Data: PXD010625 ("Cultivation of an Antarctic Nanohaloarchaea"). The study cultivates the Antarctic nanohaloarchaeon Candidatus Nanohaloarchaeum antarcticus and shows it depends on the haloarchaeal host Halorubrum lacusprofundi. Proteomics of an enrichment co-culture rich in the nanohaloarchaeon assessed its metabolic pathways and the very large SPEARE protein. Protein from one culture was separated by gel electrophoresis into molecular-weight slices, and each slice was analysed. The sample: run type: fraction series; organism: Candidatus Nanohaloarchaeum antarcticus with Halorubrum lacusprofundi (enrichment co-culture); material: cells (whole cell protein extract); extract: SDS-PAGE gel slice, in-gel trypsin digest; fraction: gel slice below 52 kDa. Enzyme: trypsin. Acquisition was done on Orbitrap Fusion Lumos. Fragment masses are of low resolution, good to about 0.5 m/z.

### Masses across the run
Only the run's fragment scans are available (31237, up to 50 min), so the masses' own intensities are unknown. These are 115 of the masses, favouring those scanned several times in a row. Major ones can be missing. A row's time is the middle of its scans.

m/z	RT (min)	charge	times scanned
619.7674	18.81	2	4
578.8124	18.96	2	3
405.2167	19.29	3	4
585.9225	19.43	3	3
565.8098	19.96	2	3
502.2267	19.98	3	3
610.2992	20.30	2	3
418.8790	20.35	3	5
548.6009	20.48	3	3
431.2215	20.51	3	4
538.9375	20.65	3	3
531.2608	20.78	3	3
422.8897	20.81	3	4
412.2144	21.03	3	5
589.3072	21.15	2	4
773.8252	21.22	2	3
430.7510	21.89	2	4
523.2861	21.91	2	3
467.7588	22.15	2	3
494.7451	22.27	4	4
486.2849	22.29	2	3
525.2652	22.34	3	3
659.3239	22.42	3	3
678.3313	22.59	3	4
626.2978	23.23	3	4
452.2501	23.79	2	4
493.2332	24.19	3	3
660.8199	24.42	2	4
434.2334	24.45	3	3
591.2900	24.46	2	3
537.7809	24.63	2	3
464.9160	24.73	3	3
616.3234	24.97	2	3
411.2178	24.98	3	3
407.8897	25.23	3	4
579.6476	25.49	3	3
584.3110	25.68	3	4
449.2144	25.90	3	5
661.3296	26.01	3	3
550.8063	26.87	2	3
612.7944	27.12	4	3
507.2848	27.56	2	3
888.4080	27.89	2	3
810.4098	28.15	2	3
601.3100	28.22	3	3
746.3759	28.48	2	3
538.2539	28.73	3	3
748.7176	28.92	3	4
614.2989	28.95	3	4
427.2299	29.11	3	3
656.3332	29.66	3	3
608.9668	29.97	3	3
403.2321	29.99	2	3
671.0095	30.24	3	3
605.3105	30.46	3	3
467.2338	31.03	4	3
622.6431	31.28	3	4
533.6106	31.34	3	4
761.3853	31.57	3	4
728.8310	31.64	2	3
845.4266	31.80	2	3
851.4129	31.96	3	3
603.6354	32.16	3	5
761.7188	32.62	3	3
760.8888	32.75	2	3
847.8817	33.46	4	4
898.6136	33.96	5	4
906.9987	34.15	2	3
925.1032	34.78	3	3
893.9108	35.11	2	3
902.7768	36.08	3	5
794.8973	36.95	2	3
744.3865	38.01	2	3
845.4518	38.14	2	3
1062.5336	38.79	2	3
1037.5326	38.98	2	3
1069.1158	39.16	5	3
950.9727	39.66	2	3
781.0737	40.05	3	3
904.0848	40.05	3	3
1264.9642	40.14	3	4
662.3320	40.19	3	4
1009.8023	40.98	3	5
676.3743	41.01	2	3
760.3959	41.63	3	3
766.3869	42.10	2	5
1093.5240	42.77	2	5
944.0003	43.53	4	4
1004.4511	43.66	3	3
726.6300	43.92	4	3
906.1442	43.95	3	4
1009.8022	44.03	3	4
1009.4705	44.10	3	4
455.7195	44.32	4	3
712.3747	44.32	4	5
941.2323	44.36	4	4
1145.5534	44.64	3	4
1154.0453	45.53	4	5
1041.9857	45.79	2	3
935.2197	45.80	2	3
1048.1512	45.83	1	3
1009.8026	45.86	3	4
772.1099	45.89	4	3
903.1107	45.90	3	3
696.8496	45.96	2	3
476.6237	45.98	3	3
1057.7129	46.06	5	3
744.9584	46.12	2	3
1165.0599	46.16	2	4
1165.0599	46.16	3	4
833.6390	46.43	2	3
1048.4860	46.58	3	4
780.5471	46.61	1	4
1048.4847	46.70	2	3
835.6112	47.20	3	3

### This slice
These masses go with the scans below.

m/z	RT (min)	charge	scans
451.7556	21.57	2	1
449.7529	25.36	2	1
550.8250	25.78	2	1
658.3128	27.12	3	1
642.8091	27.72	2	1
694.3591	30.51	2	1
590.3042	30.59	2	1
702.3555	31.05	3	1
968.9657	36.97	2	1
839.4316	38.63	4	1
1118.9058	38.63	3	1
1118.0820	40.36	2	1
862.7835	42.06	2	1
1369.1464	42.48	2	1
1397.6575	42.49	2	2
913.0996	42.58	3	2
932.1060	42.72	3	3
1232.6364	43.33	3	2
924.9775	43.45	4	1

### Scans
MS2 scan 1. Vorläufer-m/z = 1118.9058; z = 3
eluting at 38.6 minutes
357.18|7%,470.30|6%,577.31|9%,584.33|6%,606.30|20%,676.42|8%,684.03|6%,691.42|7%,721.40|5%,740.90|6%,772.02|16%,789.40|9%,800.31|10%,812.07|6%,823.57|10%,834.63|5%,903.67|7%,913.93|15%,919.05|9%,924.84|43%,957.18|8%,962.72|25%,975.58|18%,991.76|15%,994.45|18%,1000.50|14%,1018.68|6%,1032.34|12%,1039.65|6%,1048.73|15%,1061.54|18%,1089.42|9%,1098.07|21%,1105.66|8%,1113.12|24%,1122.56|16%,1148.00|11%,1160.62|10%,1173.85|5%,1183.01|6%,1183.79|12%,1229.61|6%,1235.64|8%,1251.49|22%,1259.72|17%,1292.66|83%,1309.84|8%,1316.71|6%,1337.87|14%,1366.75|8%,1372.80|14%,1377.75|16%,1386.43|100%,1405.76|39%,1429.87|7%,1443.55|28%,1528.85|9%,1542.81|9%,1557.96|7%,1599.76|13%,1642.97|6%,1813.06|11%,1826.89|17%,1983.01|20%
Candidate sequences:
1. AVADLNPGDHAVVIGVGGLGHIGLQC[Carbamidomethyl]LDAMSAAR, probability 99%
Peak annotations: y6 606.30 | y9 +C[Carbamidomethyl]LD 994.45 | y10 +Q 1122.56 | y11 +L 1235.64 | y12 +G 1292.66 | y13 +I 1405.76 | y14 +H 1542.81 | y14²⁺ 772.02 | y15 +G 1599.76 | y18 +GGL 1826.89 | y18²⁺ 913.93 | y20 +GV 1983.01 | y21²⁺ +I 1048.73 | y22²⁺ +V 1098.07 | y23²⁺ +V 1148.00 | y24²⁺ +A 1183.01 | y24³⁺ 789.40 | y27²⁺ +GDH 1337.87 | y28²⁺ +P 1386.43 | y28³⁺ 924.84 | y29²⁺ +N 1443.55 | y29³⁺ 962.72 | y30³⁺ +L 1000.50 | b4 357.18 | b5 +L 470.30 | b6 +N 584.33 | b11 1061.54 | b12 +V 1160.62 | b13 +V 1259.72 | b14 +I 1372.80 | b15 +G 1429.87 | b16 +V 1528.85 | b18 +GG 1642.97 | b20 +LG 1813.06 | b21²⁺ +H 975.58 | b22²⁺ +I 1032.34 | y21-H2O²⁺ 1039.65 | p-H2O³⁺ 1113.12

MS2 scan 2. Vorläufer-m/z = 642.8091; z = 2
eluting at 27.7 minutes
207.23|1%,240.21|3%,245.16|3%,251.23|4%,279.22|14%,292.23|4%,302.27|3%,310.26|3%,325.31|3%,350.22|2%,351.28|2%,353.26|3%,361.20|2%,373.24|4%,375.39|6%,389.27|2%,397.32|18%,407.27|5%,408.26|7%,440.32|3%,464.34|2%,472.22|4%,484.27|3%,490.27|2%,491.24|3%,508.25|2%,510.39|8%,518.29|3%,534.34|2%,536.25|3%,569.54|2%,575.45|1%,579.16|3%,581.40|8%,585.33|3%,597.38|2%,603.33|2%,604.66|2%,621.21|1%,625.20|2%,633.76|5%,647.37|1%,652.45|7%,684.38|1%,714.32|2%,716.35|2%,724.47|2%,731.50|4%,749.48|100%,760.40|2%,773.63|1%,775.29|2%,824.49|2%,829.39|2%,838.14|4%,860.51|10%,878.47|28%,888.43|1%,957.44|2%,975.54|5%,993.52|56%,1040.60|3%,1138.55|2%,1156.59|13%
Candidate sequences:
1. GAYDEPAAISYK, probability 99%
Peak annotations: y2 +YK 310.26 | y3 +S 397.32 | y4 +I 510.39 | y5 +A 581.40 | y6 +A 652.45 | y7 +P 749.48 | y7²⁺ 375.39 | y8 +E 878.47 | y9 +D 993.52 | y10 +Y 1156.59 | b4 407.27 | b5 +E 536.25 | y7-H2O 731.50 | b4-H2O 389.27 | b5-H2O 518.29 | a5 508.25 | y8-H2O or a9 860.51

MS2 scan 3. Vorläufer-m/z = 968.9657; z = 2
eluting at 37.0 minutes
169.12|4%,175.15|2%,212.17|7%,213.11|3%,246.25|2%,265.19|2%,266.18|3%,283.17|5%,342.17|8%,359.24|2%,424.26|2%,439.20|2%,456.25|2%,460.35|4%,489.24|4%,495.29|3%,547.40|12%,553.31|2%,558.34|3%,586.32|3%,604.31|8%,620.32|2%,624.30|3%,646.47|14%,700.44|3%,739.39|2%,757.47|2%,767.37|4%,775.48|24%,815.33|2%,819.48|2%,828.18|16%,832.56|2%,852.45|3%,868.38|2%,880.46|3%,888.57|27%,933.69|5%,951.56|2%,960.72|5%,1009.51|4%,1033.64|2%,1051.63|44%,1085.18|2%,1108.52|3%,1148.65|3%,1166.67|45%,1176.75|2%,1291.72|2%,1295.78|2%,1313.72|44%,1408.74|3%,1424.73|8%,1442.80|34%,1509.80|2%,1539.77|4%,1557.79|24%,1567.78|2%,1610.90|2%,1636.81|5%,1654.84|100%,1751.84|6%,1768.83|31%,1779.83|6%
Candidate sequences:
1. APNPDEFDYLEVSTIAR, probability 99%
Peak annotations: y1 +R 175.15 | y2 +A 246.25 | y3 +I 359.24 | y4 +T 460.35 | y5 +S 547.40 | y6 +V 646.47 | y7 +E 775.48 | y8 +L 888.57 | y9 +Y 1051.63 | y10 +D 1166.67 | y11 +F 1313.72 | y12 +E 1442.80 | y13 +D 1557.79 | y14 +P 1654.84 | y14²⁺ 828.18 | y15 +N 1768.83 | y16²⁺ +P 933.69 | b2 +AP 169.12 | b3 +N 283.17 | b5 +PD 495.29 | b6 +E 624.30 | b11 1291.72 | y3-NH3 342.17 | y7-H2O 757.47 | y9-H2O 1033.64 | y10-H2O 1148.65 | y11-H2O 1295.78 | y12-H2O 1424.73 | y13-H2O 1539.77 | y14-H2O 1636.81 | y15-NH3 1751.84 | b3-H2O 265.19 | b3-NH3 266.18 | b8-H2O 868.38

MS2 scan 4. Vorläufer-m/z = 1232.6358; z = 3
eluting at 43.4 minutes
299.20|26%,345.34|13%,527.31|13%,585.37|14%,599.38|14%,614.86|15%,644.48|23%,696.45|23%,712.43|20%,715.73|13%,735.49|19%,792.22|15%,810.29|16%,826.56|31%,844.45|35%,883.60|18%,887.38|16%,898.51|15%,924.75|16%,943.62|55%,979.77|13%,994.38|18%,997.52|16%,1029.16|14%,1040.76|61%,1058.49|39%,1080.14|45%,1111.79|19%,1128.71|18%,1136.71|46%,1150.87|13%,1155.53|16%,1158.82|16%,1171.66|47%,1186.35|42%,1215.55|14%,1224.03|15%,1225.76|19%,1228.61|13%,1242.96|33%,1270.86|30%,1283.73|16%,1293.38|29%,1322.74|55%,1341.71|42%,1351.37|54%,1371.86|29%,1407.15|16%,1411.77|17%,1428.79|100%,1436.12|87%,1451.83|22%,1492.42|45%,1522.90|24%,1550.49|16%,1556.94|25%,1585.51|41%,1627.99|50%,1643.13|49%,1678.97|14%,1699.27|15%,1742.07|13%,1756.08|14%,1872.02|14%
Candidate sequences:
1. LANLDADLGIDTLVIGDDEDAKGTVIDVAEGIEGLR, probability 99%
Peak annotations: y3 +GLR 345.34 | y6 +GIE 644.48 | y8 +AE 844.45 | y9 +V 943.62 | y10 +D 1058.49 | y11 +I 1171.66 | y12 +V 1270.86 | y13 +T 1371.86 | y14 +G 1428.79 | y15 +K 1556.94 | y16 +A 1627.99 | y18 +ED 1872.02 | y19²⁺ +D 994.38 | y21²⁺ +GD 1080.14 | y22²⁺ +I 1136.71 | y23²⁺ +V 1186.35 | y24²⁺ +L 1242.96 | y25²⁺ +T 1293.38 | y27²⁺ +ID 1407.15 | y28²⁺ +G 1436.12 | y29²⁺ +L 1492.42 | y31²⁺ +AD 1585.51 | y32²⁺ +D 1643.13 | y33²⁺ +L 1699.27 | b3 +LAN 299.20 | b5 +LD 527.31 | b8 +ADL 826.56 | b9 +G 883.60 | y14-NH3 1411.77 | y26-H2O²⁺ 1341.71 | b7-NH3 696.45

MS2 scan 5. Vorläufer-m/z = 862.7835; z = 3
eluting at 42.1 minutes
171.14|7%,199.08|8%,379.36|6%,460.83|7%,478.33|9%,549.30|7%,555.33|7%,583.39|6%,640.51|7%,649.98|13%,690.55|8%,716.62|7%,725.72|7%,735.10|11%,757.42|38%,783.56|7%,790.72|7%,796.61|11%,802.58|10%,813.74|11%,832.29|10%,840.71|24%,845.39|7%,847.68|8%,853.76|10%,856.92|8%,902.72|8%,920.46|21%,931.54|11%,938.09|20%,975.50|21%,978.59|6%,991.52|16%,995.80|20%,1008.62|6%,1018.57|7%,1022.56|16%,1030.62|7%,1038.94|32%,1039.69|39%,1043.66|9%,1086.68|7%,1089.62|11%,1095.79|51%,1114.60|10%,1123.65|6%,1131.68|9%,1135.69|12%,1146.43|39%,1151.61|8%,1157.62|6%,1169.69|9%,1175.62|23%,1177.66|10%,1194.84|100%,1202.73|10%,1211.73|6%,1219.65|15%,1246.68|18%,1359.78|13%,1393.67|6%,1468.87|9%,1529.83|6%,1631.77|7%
Candidate sequences:
1. VVPTLSDALDRLESVAYPLENER, probability 99%
Peak annotations: y6 757.42 | y7 +Y 920.46 | y7²⁺ 460.83 | y8 +A 991.52 | y10 +SV 1177.66 | y15²⁺ 902.72 | y16²⁺ +A 938.09 | y17²⁺ +D 995.80 | y18²⁺ +S 1038.94 | y19²⁺ +L 1095.79 | y20²⁺ +T 1146.43 | y21²⁺ +P 1194.84 | b2 +VV 199.08 | b8 783.56 | y19-H2O²⁺ 1086.68 | a2 171.14 | p-H2O³⁺ 856.92

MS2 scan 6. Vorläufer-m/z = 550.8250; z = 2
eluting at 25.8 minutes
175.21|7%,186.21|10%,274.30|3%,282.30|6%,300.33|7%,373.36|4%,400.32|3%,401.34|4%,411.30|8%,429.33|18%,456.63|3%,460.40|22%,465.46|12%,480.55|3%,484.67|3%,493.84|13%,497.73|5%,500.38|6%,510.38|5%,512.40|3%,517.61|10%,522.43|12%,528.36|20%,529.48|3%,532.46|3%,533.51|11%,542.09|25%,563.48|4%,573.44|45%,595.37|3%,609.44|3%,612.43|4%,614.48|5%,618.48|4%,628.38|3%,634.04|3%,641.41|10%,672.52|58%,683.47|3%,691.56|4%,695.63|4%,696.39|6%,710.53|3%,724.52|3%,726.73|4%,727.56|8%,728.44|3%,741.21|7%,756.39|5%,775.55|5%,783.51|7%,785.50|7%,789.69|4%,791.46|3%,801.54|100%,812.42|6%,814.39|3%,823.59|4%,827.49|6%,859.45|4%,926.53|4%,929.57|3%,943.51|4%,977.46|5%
Candidate sequences:
1. GGGKEVLSVVR, probability 99%
Peak annotations: y1 +R 175.21 | y2 +V 274.30 | y3 +V 373.36 | y4 +S 460.40 | y5 +L 573.44 | y6 +V 672.52 | y7 +E 801.54 | y8 +K 929.57 | y8²⁺ 465.46 | y9²⁺ +G 493.84 | y10²⁺ +G 522.43 | b4 300.33 | b5 +E 429.33 | b6 +V 528.36 | b7 +L 641.41 | b9 +SV 827.49 | b10 +V 926.53 | y7-H2O 783.51 | b4-H2O 282.30 | b5-H2O 411.30 | b6-H2O 510.38 | b8-H2O 710.53 | a6 500.38 | p-H2O²⁺ 542.09 | b6 isotope 529.48

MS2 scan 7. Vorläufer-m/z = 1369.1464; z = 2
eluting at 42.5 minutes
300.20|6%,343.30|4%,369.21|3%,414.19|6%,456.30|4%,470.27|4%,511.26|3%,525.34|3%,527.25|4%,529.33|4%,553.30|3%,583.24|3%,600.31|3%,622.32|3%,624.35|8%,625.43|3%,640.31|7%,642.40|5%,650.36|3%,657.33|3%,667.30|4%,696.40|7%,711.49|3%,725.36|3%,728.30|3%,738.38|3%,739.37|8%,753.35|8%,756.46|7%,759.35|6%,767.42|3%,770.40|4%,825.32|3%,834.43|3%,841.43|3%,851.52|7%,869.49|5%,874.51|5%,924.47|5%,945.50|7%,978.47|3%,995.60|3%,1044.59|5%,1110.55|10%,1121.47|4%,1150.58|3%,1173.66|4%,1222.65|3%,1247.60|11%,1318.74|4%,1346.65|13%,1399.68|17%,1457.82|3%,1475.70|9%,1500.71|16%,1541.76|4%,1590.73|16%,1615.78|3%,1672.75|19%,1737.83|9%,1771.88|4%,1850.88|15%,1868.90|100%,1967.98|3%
Candidate sequences:
1. IDALNDAGVPVGDTPEEVADHVEDFL, probability 99%
Peak annotations: y5 622.32 | y6 +H 759.35 | y7 +D 874.51 | y8 +A 945.50 | y9 +V 1044.59 | y10 +E 1173.66 | y12 +PE 1399.68 | y13 +T 1500.71 | y14 +D 1615.78 | y15 +G 1672.75 | y16 +V 1771.88 | y17 +P 1868.90 | y18 +V 1967.98 | b3 +IDA 300.20 | b5 +LN 527.25 | b6 +D 642.40 | b8 +AG 770.40 | b9 +V 869.49 | y17-H2O 1850.88 | b6-H2O 624.35 | b7-NH3 696.40 | b8-NH3 753.35 | b9-H2O 851.52 | a9 841.43

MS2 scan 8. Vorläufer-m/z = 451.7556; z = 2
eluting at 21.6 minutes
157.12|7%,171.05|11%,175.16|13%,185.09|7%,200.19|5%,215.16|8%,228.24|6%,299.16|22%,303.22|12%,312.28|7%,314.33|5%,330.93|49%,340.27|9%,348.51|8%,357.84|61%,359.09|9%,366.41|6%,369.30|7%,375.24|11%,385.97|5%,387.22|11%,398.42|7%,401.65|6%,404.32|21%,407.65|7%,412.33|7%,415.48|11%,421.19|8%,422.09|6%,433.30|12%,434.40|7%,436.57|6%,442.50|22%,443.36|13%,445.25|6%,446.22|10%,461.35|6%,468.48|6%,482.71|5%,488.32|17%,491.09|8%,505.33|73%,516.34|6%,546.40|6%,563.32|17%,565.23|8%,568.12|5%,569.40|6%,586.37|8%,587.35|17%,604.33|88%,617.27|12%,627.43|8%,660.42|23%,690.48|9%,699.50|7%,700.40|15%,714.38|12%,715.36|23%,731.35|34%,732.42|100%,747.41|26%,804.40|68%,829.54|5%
Candidate sequences:
1. AVQVTTGAR, probability 95%
Peak annotations: y1 +R 175.16 | y3 +GA 303.22 | y4 +T 404.32 | y5 +T 505.33 | y6 +V 604.33 | y7 +Q 732.42 | b2 +AV 171.05 | b3 +Q 299.16 | y1-H2O 157.12 | y2-H2O 228.24 | y4-NH3 387.22 | y5-NH3 488.32 | y6-H2O 586.37 | y6-NH3 587.35 | y7-H2O 714.38 | y7-NH3 715.36 | y7-H2O²⁺ 357.84 | a8 700.40

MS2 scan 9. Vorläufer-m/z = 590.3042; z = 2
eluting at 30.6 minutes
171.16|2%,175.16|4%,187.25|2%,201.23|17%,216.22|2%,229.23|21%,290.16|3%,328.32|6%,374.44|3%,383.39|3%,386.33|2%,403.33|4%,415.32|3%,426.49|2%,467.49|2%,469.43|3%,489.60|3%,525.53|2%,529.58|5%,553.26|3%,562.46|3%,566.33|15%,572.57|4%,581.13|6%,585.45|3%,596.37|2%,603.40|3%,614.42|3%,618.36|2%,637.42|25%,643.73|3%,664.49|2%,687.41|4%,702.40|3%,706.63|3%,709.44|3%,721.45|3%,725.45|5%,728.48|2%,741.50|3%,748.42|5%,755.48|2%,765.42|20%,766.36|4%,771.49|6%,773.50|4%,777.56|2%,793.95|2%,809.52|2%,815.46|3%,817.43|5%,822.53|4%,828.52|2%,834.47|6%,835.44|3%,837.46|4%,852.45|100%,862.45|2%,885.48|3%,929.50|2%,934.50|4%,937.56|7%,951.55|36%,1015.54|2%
Candidate sequences:
1. DLVSQAYIDR, probability 99%
Peak annotations: y1 +R 175.16 | y2 +D 290.16 | y3 +I 403.33 | y4 +Y 566.33 | y5 +A 637.42 | y6 +Q 765.42 | y7 +S 852.45 | y8 +V 951.55 | b2 +DL 229.23 | b3 +V 328.32 | b4 +S 415.32 | b6 +QA 614.42 | b7 +Y 777.56 | y3-NH3 386.33 | y6-NH3 748.42 | y7-H2O 834.47 | y8-NH3 934.50 | b6-H2O 596.37 | a2 201.23 | y6 isotope 766.36

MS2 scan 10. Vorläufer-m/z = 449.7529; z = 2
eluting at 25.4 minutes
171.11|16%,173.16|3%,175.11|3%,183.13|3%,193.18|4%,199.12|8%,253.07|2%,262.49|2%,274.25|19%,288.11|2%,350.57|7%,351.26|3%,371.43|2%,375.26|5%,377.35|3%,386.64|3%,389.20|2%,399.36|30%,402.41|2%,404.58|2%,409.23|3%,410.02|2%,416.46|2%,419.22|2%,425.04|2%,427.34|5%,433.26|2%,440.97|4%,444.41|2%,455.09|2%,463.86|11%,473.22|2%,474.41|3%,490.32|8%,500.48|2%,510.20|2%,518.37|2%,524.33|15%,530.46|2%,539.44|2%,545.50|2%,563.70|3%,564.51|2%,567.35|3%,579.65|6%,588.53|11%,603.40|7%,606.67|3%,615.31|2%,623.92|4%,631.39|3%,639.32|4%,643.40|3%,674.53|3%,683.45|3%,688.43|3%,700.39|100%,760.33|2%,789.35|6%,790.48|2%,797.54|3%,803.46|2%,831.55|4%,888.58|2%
Candidate sequences:
1. TPPITDVR, probability 99%
Peak annotations: y1 +R 175.11 | y2 +V 274.25 | y3 +D 389.20 | y4 +T 490.32 | y5 +I 603.40 | y6 +P 700.39 | y7 +P 797.54 | y7²⁺ 399.36 | b2 +TP 199.12 | b4 +PI 409.23 | y6-NH3 683.45 | a2 171.11

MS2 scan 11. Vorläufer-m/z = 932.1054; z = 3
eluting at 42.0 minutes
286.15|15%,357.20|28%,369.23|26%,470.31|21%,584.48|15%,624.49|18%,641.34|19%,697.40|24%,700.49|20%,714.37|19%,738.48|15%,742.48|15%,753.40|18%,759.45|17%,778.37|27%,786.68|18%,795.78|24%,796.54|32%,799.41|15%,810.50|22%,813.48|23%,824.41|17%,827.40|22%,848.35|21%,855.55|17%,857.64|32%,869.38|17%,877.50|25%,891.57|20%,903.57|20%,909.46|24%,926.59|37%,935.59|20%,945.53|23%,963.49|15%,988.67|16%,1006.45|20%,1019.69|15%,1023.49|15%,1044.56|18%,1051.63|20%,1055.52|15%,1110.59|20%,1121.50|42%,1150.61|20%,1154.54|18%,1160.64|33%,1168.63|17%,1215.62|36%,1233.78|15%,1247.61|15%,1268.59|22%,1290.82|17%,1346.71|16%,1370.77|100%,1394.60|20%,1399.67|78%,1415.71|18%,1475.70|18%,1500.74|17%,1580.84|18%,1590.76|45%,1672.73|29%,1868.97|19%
Relative to scan 7, the neutral mass is about 57.02 Da heavier. Shared peaks include that scan's y6, y8, y9, y12, y13, y15 and y17. Shifted by that mass: scan 7's b3 to 357.20, b5 to 584.48, b8 to 827.40.
Candidate sequences:
1. [Carbamidomethyl]-IDALNDAGVPVGDTPEEVADHVEDFL, probability 60%
2. ID[Carbamidomethyl]ALNDAGVPVGDTPEEVADHVEDFL, probability 10%
Positional isomers that this scan does not fully resolve.
Peak annotations under the best match: y6 759.45 | y8 +AD 945.53 | y9 +V 1044.56 | y12 +PEE 1399.67 | y12²⁺ 700.49 | y13 +T 1500.74 | y15 +GD 1672.73 | y17 +PV 1868.97 | b2 +[Carbamidomethyl]-ID 286.15 | b3 +A 357.20 | b4 +L 470.31 | b5 +N 584.48 | b8 +DAG 827.40 | b10 +VP 1023.49 | y16-H2O²⁺ 877.50 | b7-NH3 753.40 | b9-NH3 909.46 | b10-NH3 1006.45 | b15-NH3 1475.70 | a8 or y14-H2O²⁺ 799.41

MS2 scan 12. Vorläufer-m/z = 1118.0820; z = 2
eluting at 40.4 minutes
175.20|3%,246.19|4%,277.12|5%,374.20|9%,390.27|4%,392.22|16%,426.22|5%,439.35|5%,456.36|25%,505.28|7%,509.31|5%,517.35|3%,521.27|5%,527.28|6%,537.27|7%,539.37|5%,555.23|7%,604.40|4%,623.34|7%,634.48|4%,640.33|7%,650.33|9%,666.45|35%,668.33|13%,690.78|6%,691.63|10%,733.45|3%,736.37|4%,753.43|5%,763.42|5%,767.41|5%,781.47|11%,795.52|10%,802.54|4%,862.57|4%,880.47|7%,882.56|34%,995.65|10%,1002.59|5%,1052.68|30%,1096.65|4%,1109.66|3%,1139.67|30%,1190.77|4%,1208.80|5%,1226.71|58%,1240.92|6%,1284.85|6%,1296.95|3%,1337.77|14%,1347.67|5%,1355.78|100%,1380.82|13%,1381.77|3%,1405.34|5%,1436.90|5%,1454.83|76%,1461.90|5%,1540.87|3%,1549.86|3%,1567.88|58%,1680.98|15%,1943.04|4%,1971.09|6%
Candidate sequences:
1. EFDYLLVESSGISEPIPIAR, probability 99%
Peak annotations: y1 +R 175.20 | y2 +A 246.19 | y4 +PI 456.36 | y6 +PI 666.45 | y7 +E 795.52 | y8 +S 882.56 | y9 +I 995.65 | y10 +G 1052.68 | y11 +S 1139.67 | y12 +S 1226.71 | y13 +E 1355.78 | y14 +V 1454.83 | y15 +L 1567.88 | y16 +L 1680.98 | b2 +EF 277.12 | b3 +D 392.22 | b4 +Y 555.23 | b5 +L 668.33 | b6 +L 781.47 | b7 +V 880.47 | b9 +ES 1096.65 | y4-NH3 439.35 | y12-H2O 1208.80 | y13-H2O 1337.77 | y14-H2O 1436.90 | y15-H2O 1549.86 | b3-H2O 374.20 | b4-H2O 537.27 | b5-H2O 650.33 | b6-H2O 763.42 | b7-H2O 862.57 | a4 527.28 | a5 640.33 | a6 753.43

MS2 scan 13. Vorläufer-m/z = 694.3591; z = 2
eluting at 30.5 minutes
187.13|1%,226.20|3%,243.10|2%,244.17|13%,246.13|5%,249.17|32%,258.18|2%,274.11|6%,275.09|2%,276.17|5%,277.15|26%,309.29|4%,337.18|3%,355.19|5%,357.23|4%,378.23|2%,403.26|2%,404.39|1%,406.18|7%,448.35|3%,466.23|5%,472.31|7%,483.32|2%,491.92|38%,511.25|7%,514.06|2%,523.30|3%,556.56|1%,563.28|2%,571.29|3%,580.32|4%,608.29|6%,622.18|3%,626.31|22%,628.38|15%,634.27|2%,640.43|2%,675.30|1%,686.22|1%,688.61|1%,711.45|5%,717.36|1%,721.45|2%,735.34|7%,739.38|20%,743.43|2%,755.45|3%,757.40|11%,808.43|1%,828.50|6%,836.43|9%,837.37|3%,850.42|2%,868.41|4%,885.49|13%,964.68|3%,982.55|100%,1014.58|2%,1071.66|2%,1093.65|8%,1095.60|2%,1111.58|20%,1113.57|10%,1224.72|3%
Candidate sequences:
1. YLEPGAEGVDIPK, probability 99%
Peak annotations: y2 +PK 244.17 | y3 +I 357.23 | y4 +D 472.31 | y5 +V 571.29 | y6 +G 628.38 | y7 +E 757.40 | y8 +A 828.50 | y9 +G 885.49 | y10 +P 982.55 | y10²⁺ 491.92 | y11 +E 1111.58 | y12 +L 1224.72 | b2 +YL 277.15 | b3 +E 406.18 | y2-H2O 226.20 | y7-H2O 739.38 | y9-NH3 868.41 | y11-H2O 1093.65 | a2 249.17 | a3 378.23

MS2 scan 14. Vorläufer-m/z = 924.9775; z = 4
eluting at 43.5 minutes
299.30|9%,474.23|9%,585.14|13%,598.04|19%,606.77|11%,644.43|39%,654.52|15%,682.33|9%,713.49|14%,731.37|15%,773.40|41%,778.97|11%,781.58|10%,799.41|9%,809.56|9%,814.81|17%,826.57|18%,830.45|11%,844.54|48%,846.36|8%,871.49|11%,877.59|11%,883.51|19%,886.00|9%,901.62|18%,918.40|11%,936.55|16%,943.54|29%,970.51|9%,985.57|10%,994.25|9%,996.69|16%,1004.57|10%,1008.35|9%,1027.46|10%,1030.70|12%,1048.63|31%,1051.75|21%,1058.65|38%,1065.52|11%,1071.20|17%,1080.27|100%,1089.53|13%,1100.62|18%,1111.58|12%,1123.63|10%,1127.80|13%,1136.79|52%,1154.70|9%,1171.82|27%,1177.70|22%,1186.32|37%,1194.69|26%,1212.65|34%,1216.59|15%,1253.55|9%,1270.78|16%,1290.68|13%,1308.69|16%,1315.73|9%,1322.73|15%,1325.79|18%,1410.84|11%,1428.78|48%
Candidate sequences:
1. LANLDADLGIDTLVIGDDEDAKGTVIDVAEGIEGLR isolated at M+1, probability 99%
Peak annotations: y4 474.23 | y6 +GI 644.43 | y7 +E 773.40 | y8 +A 844.54 | y9 +V 943.54 | y10 +D 1058.65 | y11 +I 1171.82 | y12 +V 1270.78 | y14 +GT 1428.78 | y15²⁺ +K 778.97 | y18²⁺ +EDA 936.55 | y19²⁺ +D 994.25 | y20²⁺ +D 1051.75 | y21²⁺ +G 1080.27 | y22²⁺ +I 1136.79 | y23²⁺ +V 1186.32 | b3 +LAN 299.30 | b7 713.49 | b8 +L 826.57 | b9 +G 883.51 | b10 +I 996.69 | b11 +D 1111.58 | b12 +T 1212.65 | b13 +L 1325.79 | y14-H2O 1410.84 | b12-H2O 1194.69 | b13-NH3 1308.69

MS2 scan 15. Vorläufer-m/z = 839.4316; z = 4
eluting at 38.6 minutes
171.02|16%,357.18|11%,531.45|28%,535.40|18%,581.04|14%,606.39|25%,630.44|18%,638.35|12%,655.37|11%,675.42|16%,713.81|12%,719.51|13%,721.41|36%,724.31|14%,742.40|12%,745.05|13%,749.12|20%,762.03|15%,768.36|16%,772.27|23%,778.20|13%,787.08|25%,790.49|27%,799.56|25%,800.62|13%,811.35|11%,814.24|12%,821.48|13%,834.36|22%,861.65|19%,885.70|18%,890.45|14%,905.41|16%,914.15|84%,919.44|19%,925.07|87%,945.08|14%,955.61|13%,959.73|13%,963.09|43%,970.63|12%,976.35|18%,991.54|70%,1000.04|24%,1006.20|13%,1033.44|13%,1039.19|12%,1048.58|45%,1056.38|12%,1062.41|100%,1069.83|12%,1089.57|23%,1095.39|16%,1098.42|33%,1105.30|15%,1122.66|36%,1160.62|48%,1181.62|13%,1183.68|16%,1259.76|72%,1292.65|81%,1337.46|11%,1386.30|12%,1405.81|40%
The same neutral mass as scan 1, in a different charge state and at about the same time. Shared peaks include scan 1's y6, y10, y12, y13, y18²⁺, y21²⁺, y22²⁺ and y28²⁺.
Candidate sequences:
1. AVADLNPGDHAVVIGVGGLGHIGLQC[Carbamidomethyl]LDAMSAAR, probability 99%
Peak annotations: y5 535.40 | y6 +A 606.39 | y7 +D 721.41 | y8 +L 834.36 | y10 +QC[Carbamidomethyl] 1122.66 | y12 +GL 1292.65 | y13 +I 1405.81 | y17²⁺ 885.70 | y18²⁺ +G 914.15 | y20²⁺ +GV 991.54 | y21²⁺ +I 1048.58 | y22²⁺ +V 1098.42 | y28²⁺ 1386.30 | y32³⁺ 1062.41 | y33³⁺ +V 1095.39 | b4 357.18 | b11²⁺ 531.45 | b12 +V 1160.62 | b12²⁺ 581.04 | b13 +V 1259.76 | b13²⁺ 630.44 | b25²⁺ 1181.62

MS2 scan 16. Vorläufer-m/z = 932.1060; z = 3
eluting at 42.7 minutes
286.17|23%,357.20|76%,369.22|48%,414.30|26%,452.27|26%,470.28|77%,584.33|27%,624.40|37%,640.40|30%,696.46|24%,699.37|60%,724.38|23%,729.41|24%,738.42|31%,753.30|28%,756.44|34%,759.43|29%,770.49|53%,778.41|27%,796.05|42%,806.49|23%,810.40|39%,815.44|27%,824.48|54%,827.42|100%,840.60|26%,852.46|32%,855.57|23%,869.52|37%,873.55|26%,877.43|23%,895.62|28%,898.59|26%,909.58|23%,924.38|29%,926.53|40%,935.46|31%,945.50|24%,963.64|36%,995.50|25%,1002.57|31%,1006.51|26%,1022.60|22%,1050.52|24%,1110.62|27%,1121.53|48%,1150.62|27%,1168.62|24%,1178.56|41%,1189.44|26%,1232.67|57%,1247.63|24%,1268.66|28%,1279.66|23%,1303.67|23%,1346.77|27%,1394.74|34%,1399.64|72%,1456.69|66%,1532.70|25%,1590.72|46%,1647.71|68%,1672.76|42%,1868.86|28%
Candidate sequences:
1. [Carbamidomethyl]-IDALNDAGVPVGDTPEEVADHVEDFL, probability 40%
Peak annotations: y6 759.43 | y8 +AD 945.50 | y12 1399.64 | y15 +GDT 1672.76 | y17 +PV 1868.86 | b2 +[Carbamidomethyl]-ID 286.17 | b3 +A 357.20 | b4 +L 470.28 | b5 +N 584.33 | b6 +D 699.37 | b7 +A 770.49 | b8 +G 827.42 | b8²⁺ 414.30 | b9 +V 926.53 | y16-H2O²⁺ 877.43 | y25-H2O²⁺ 1303.67 | b4-H2O 452.27 | b7-NH3 753.30 | b8-NH3 810.40 | b10-NH3 1006.51 | a9 898.59 | a10 995.50

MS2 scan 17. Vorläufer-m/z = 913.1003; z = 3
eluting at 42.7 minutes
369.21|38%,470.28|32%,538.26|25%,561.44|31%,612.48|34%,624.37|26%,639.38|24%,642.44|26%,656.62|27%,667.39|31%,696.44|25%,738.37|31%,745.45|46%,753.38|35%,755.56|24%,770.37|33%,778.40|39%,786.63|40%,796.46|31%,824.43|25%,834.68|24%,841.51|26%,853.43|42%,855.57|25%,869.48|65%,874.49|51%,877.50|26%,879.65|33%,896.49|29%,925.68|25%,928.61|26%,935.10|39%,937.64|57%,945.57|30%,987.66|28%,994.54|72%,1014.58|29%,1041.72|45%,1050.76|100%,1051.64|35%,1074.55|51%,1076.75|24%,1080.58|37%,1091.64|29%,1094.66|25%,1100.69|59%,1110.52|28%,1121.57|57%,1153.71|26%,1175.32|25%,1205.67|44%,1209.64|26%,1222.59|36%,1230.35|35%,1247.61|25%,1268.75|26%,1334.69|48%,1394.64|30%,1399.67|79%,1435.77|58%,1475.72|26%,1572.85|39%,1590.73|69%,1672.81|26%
Same neutral mass as scan 7, in a different charge state and at about the same time. The peaks in common include that scan's b6, b8, b9, y7, y8, y12 and y15.
Candidate sequences:
1. IDALNDAGVPVGDTPEEVADHVEDFL, probability 90%
Peak annotations: y7 874.49 | y8 +A 945.57 | y12 1399.67 | y15 +GDT 1672.81 | y17²⁺ +PV 935.10 | b6 642.44 | b8 +AG 770.37 | b9 +V 869.48 | b15 1435.77 | b24²⁺ 1230.35 | y16-H2O²⁺ 877.50 | b6-H2O 624.37 | b7-NH3 696.44 | a9 841.51 | a12 1094.66

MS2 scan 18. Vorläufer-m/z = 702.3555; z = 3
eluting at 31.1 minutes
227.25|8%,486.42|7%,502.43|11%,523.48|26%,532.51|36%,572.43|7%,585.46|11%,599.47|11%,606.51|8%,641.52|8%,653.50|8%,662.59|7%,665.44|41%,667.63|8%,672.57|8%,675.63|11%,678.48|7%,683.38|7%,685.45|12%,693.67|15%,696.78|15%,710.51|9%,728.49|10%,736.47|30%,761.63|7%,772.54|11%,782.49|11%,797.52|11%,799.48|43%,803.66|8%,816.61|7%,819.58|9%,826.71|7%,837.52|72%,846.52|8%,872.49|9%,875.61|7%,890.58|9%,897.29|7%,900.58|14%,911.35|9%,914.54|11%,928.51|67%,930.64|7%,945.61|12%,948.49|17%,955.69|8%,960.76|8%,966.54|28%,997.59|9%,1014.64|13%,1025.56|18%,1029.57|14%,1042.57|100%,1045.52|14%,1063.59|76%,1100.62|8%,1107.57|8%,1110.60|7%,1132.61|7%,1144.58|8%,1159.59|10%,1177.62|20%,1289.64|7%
Candidate sequences:
1. RLSEVDVENPETAYEVVR, probability 99%
Peak annotations: y4 502.43 | y5 +Y 665.44 | y6 +A 736.47 | y7 +T 837.52 | y8 +E 966.54 | y9 +P 1063.59 | y9²⁺ 532.51 | y10 +N 1177.62 | b4 486.42 | b5 +V 585.46 | b7 +DV 799.48 | b8 +E 928.51 | b9 +N 1042.57 | b12²⁺ +PET 685.45 | y7-H2O 819.58 | y8-H2O 948.49 | y9-H2O²⁺ 523.48 | y10-H2O 1159.59 | y11-NH3 1289.64 | b6-NH3 683.38 | b7-NH3 782.49 | b9-NH3 1025.56 | p-H2O³⁺ 696.78

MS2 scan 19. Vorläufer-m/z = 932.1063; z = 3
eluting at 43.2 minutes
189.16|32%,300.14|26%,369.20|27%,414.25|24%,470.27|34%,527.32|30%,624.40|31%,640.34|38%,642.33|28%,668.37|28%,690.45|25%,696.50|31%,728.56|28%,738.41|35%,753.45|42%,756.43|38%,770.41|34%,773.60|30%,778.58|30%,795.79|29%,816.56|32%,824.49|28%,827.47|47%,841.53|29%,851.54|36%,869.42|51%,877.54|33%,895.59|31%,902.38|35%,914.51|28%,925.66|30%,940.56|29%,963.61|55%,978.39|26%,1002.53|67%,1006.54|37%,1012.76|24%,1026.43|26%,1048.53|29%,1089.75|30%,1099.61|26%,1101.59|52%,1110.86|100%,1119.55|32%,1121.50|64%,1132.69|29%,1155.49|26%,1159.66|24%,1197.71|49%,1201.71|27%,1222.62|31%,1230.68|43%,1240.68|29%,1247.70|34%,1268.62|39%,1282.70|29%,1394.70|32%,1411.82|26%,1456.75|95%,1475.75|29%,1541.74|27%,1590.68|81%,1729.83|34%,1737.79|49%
Candidate sequences:
1. IDALNDAGVPVGDTPEEVADH[Carbamidomethyl]VEDFL, probability 20%
2. IDALNDAGVPVGDTPEEVADHVED[Carbamidomethyl]FL, probability 10%
3. IDALNDAGVPVGDTPEEVADHVE[Carbamidomethyl]DFL, probability 5%
Positional isomers that this scan does not fully resolve.
Peak annotations under the best match: y6 816.56 | y8 +AD 1002.53 | y9 +V 1101.59 | y10 +E 1230.68 | y12 +PE 1456.75 | y15 +GDT 1729.83 | y17²⁺ +PV 963.61 | b3 +IDA 300.14 | b5 +LN 527.32 | b6 +D 642.33 | b8 +AG 770.41 | b9 +V 869.42 | b6-H2O 624.40 | b8-NH3 753.45 | b9-H2O 851.54 | b11-NH3 1048.53 | a9 841.53

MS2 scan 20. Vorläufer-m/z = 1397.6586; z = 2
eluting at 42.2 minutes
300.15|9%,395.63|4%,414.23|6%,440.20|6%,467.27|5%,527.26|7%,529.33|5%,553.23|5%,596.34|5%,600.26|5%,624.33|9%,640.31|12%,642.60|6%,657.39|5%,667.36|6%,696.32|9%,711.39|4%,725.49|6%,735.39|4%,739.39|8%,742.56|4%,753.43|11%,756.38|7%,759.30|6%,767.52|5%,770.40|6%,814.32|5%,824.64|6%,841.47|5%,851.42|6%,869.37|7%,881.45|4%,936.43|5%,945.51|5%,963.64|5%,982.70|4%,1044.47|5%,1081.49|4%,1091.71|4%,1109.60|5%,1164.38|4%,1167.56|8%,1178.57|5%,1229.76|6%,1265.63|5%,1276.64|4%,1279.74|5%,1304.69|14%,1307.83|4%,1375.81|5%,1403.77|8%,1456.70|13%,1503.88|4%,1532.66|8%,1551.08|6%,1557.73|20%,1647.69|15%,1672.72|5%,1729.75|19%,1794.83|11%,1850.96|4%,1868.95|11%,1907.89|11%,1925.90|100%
Candidate sequences:
1. IDALNDAGVPVGDTPEE[Carbamidomethyl]VADHVEDFL, probability 20%
2. IDALNDAGVPVGDTPE[Carbamidomethyl]EVADHVEDFL, probability 20%
Positional isomers that this scan does not fully resolve.
Peak annotations under the best match: y6 759.30 | y8 +AD 945.51 | y9 +V 1044.47 | y12 +PEE[Carbamidomethyl] 1456.70 | y13 +T 1557.73 | y14 +D 1672.72 | y15 +G 1729.75 | y17 +PV 1925.90 | y17²⁺ 963.64 | b3 +IDA 300.15 | b5 +LN 527.26 | b8 +DAG 770.40 | b9 +V 869.37 | y17-H2O 1907.89 | b6-H2O 624.33 | b7-NH3 696.32 | b8-NH3 753.43 | b9-H2O 851.42 | a9 841.47

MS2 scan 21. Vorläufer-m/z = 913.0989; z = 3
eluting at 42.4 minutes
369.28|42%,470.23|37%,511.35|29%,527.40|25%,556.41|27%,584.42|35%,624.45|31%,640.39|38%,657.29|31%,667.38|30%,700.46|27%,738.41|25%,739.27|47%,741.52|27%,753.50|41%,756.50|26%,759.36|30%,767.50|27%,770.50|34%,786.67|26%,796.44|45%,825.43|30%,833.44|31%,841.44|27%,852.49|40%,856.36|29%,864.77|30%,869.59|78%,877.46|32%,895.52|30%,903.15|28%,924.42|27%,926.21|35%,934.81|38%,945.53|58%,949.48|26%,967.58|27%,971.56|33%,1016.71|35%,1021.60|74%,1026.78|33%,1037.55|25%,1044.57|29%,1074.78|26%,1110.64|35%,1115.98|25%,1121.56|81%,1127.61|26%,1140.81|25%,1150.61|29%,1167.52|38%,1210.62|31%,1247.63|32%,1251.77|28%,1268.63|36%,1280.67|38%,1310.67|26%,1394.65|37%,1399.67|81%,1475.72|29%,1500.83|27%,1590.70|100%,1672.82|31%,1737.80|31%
The same neutral mass as scan 7, at another charge and at about the same time. The peaks in common include scan 7's b8, b9, y6, y8, y9, y12, y13 and y15.
Candidate sequences:
1. IDALNDAGVPVGDTPEEVADHVEDFL, probability 90%
Peak annotations: y6 759.36 | y8 +AD 945.53 | y9 +V 1044.57 | y12 +PEE 1399.67 | y12²⁺ 700.46 | y13 +T 1500.83 | y15 +GD 1672.82 | y17²⁺ +PV 934.81 | b5 527.40 | b8 +DAG 770.50 | b9 +V 869.59 | y6-H2O 741.52 | y7-H2O 856.36 | b10-NH3 949.48 | a9 841.44

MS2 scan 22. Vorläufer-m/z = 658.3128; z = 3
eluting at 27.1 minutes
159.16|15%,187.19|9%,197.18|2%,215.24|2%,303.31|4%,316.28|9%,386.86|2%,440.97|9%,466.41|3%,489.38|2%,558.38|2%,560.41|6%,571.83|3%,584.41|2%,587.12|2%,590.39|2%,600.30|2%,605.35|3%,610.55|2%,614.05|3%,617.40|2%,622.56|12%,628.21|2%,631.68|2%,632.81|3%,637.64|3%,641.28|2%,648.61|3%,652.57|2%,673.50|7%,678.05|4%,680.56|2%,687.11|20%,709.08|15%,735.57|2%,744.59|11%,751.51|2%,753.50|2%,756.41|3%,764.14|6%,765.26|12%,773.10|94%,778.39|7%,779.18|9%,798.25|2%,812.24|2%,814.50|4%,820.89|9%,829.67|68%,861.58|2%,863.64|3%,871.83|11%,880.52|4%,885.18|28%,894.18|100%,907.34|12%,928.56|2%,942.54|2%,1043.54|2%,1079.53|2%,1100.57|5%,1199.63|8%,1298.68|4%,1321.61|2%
Candidate sequences:
1. SVEIGDETFDEREYRK, probability 99%
Peak annotations: y2 +RK 303.31 | y3 +Y 466.41 | y6 +ERE 880.52 | y6²⁺ 440.97 | y8²⁺ +FD 571.83 | y9²⁺ +T 622.56 | y10²⁺ +E 687.11 | y11²⁺ +D 744.59 | y12²⁺ +G 773.10 | y13²⁺ +I 829.67 | y14²⁺ +E 894.18 | b2 +SV 187.19 | b3 +E 316.28 | y6-NH3 863.64 | y10-H2O²⁺ 678.05 | y14-H2O²⁺ 885.18 | a2 159.16 | p-H2O³⁺ 652.57

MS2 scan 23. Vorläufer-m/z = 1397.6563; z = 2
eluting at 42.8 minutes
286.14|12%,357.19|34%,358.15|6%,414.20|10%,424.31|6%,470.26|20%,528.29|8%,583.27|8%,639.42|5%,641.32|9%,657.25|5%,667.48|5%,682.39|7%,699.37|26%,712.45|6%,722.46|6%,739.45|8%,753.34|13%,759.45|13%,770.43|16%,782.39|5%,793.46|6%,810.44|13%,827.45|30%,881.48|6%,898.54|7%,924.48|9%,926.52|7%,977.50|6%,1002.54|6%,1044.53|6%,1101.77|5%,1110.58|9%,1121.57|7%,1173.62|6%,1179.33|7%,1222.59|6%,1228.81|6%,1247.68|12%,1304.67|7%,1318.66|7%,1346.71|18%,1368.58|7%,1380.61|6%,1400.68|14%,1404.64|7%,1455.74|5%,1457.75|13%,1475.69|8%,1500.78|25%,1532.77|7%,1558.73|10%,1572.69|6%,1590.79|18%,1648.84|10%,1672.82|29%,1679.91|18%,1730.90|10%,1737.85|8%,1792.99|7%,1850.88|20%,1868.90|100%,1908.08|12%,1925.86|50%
Against scan 17, the neutral mass is about 57.02 Da heavier. Recurring here: scan 17's y15. Shifted by that mass: that scan's b6 to 699.37, b8 to 827.45, b9 to 926.52.
Candidate sequences:
1. [Carbamidomethyl]-IDALNDAGVPVGDTPEEVADHVEDFL, probability 65%
2. ID[Carbamidomethyl]ALNDAGVPVGDTPEEVADHVEDFL, probability 10%
Positional isomers that this scan does not fully resolve.
Peak annotations under the best match: y6 759.45 | y9 +VAD 1044.53 | y10 +E 1173.62 | y13 +TPE 1500.78 | y15 +GD 1672.82 | y17 +PV 1868.90 | b2 +[Carbamidomethyl]-ID 286.14 | b3 +A 357.19 | b4 +L 470.26 | b6 +ND 699.37 | b7 +A 770.43 | b8 +G 827.45 | b9 +V 926.52 | y17-H2O 1850.88 | b6-NH3 682.39 | b7-NH3 753.34 | b8-NH3 810.44 | b15-NH3 1475.69 | a9 898.54 | b3 isotope 358.15

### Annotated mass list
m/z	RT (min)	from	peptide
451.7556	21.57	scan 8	AVQVTTGAR
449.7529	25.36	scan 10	TPPITDVR
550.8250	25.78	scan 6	GGGKEVLSVVR
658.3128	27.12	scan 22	SVEIGDETFDEREYRK
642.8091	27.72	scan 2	GAYDEPAAISYK
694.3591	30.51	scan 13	YLEPGAEGVDIPK
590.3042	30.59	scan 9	DLVSQAYIDR
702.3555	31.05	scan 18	RLSEVDVENPETAYEVVR
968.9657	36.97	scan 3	APNPDEFDYLEVSTIAR
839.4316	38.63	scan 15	AVADLNPGDHAVVIGVGGLGHIGLQC[Carbamidomethyl]LDAMSAAR
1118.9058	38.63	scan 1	AVADLNPGDHAVVIGVGGLGHIGLQC[Carbamidomethyl]LDAMSAAR
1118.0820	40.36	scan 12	EFDYLLVESSGISEPIPIAR
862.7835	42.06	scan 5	VVPTLSDALDRLESVAYPLENER
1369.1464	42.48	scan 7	IDALNDAGVPVGDTPEEVADHVEDFL
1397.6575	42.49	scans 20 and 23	[Carbamidomethyl]-IDALNDAGVPVGDTPEEVADHVEDFL (uncertain)
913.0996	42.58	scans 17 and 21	IDALNDAGVPVGDTPEEVADHVEDFL
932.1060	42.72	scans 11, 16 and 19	[Carbamidomethyl]-IDALNDAGVPVGDTPEEVADHVEDFL (uncertain)
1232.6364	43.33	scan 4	LANLDADLGIDTLVIGDDEDAKGTVIDVAEGIEGLR
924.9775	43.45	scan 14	LANLDADLGIDTLVIGDDEDAKGTVIDVAEGIEGLR isolated at M+1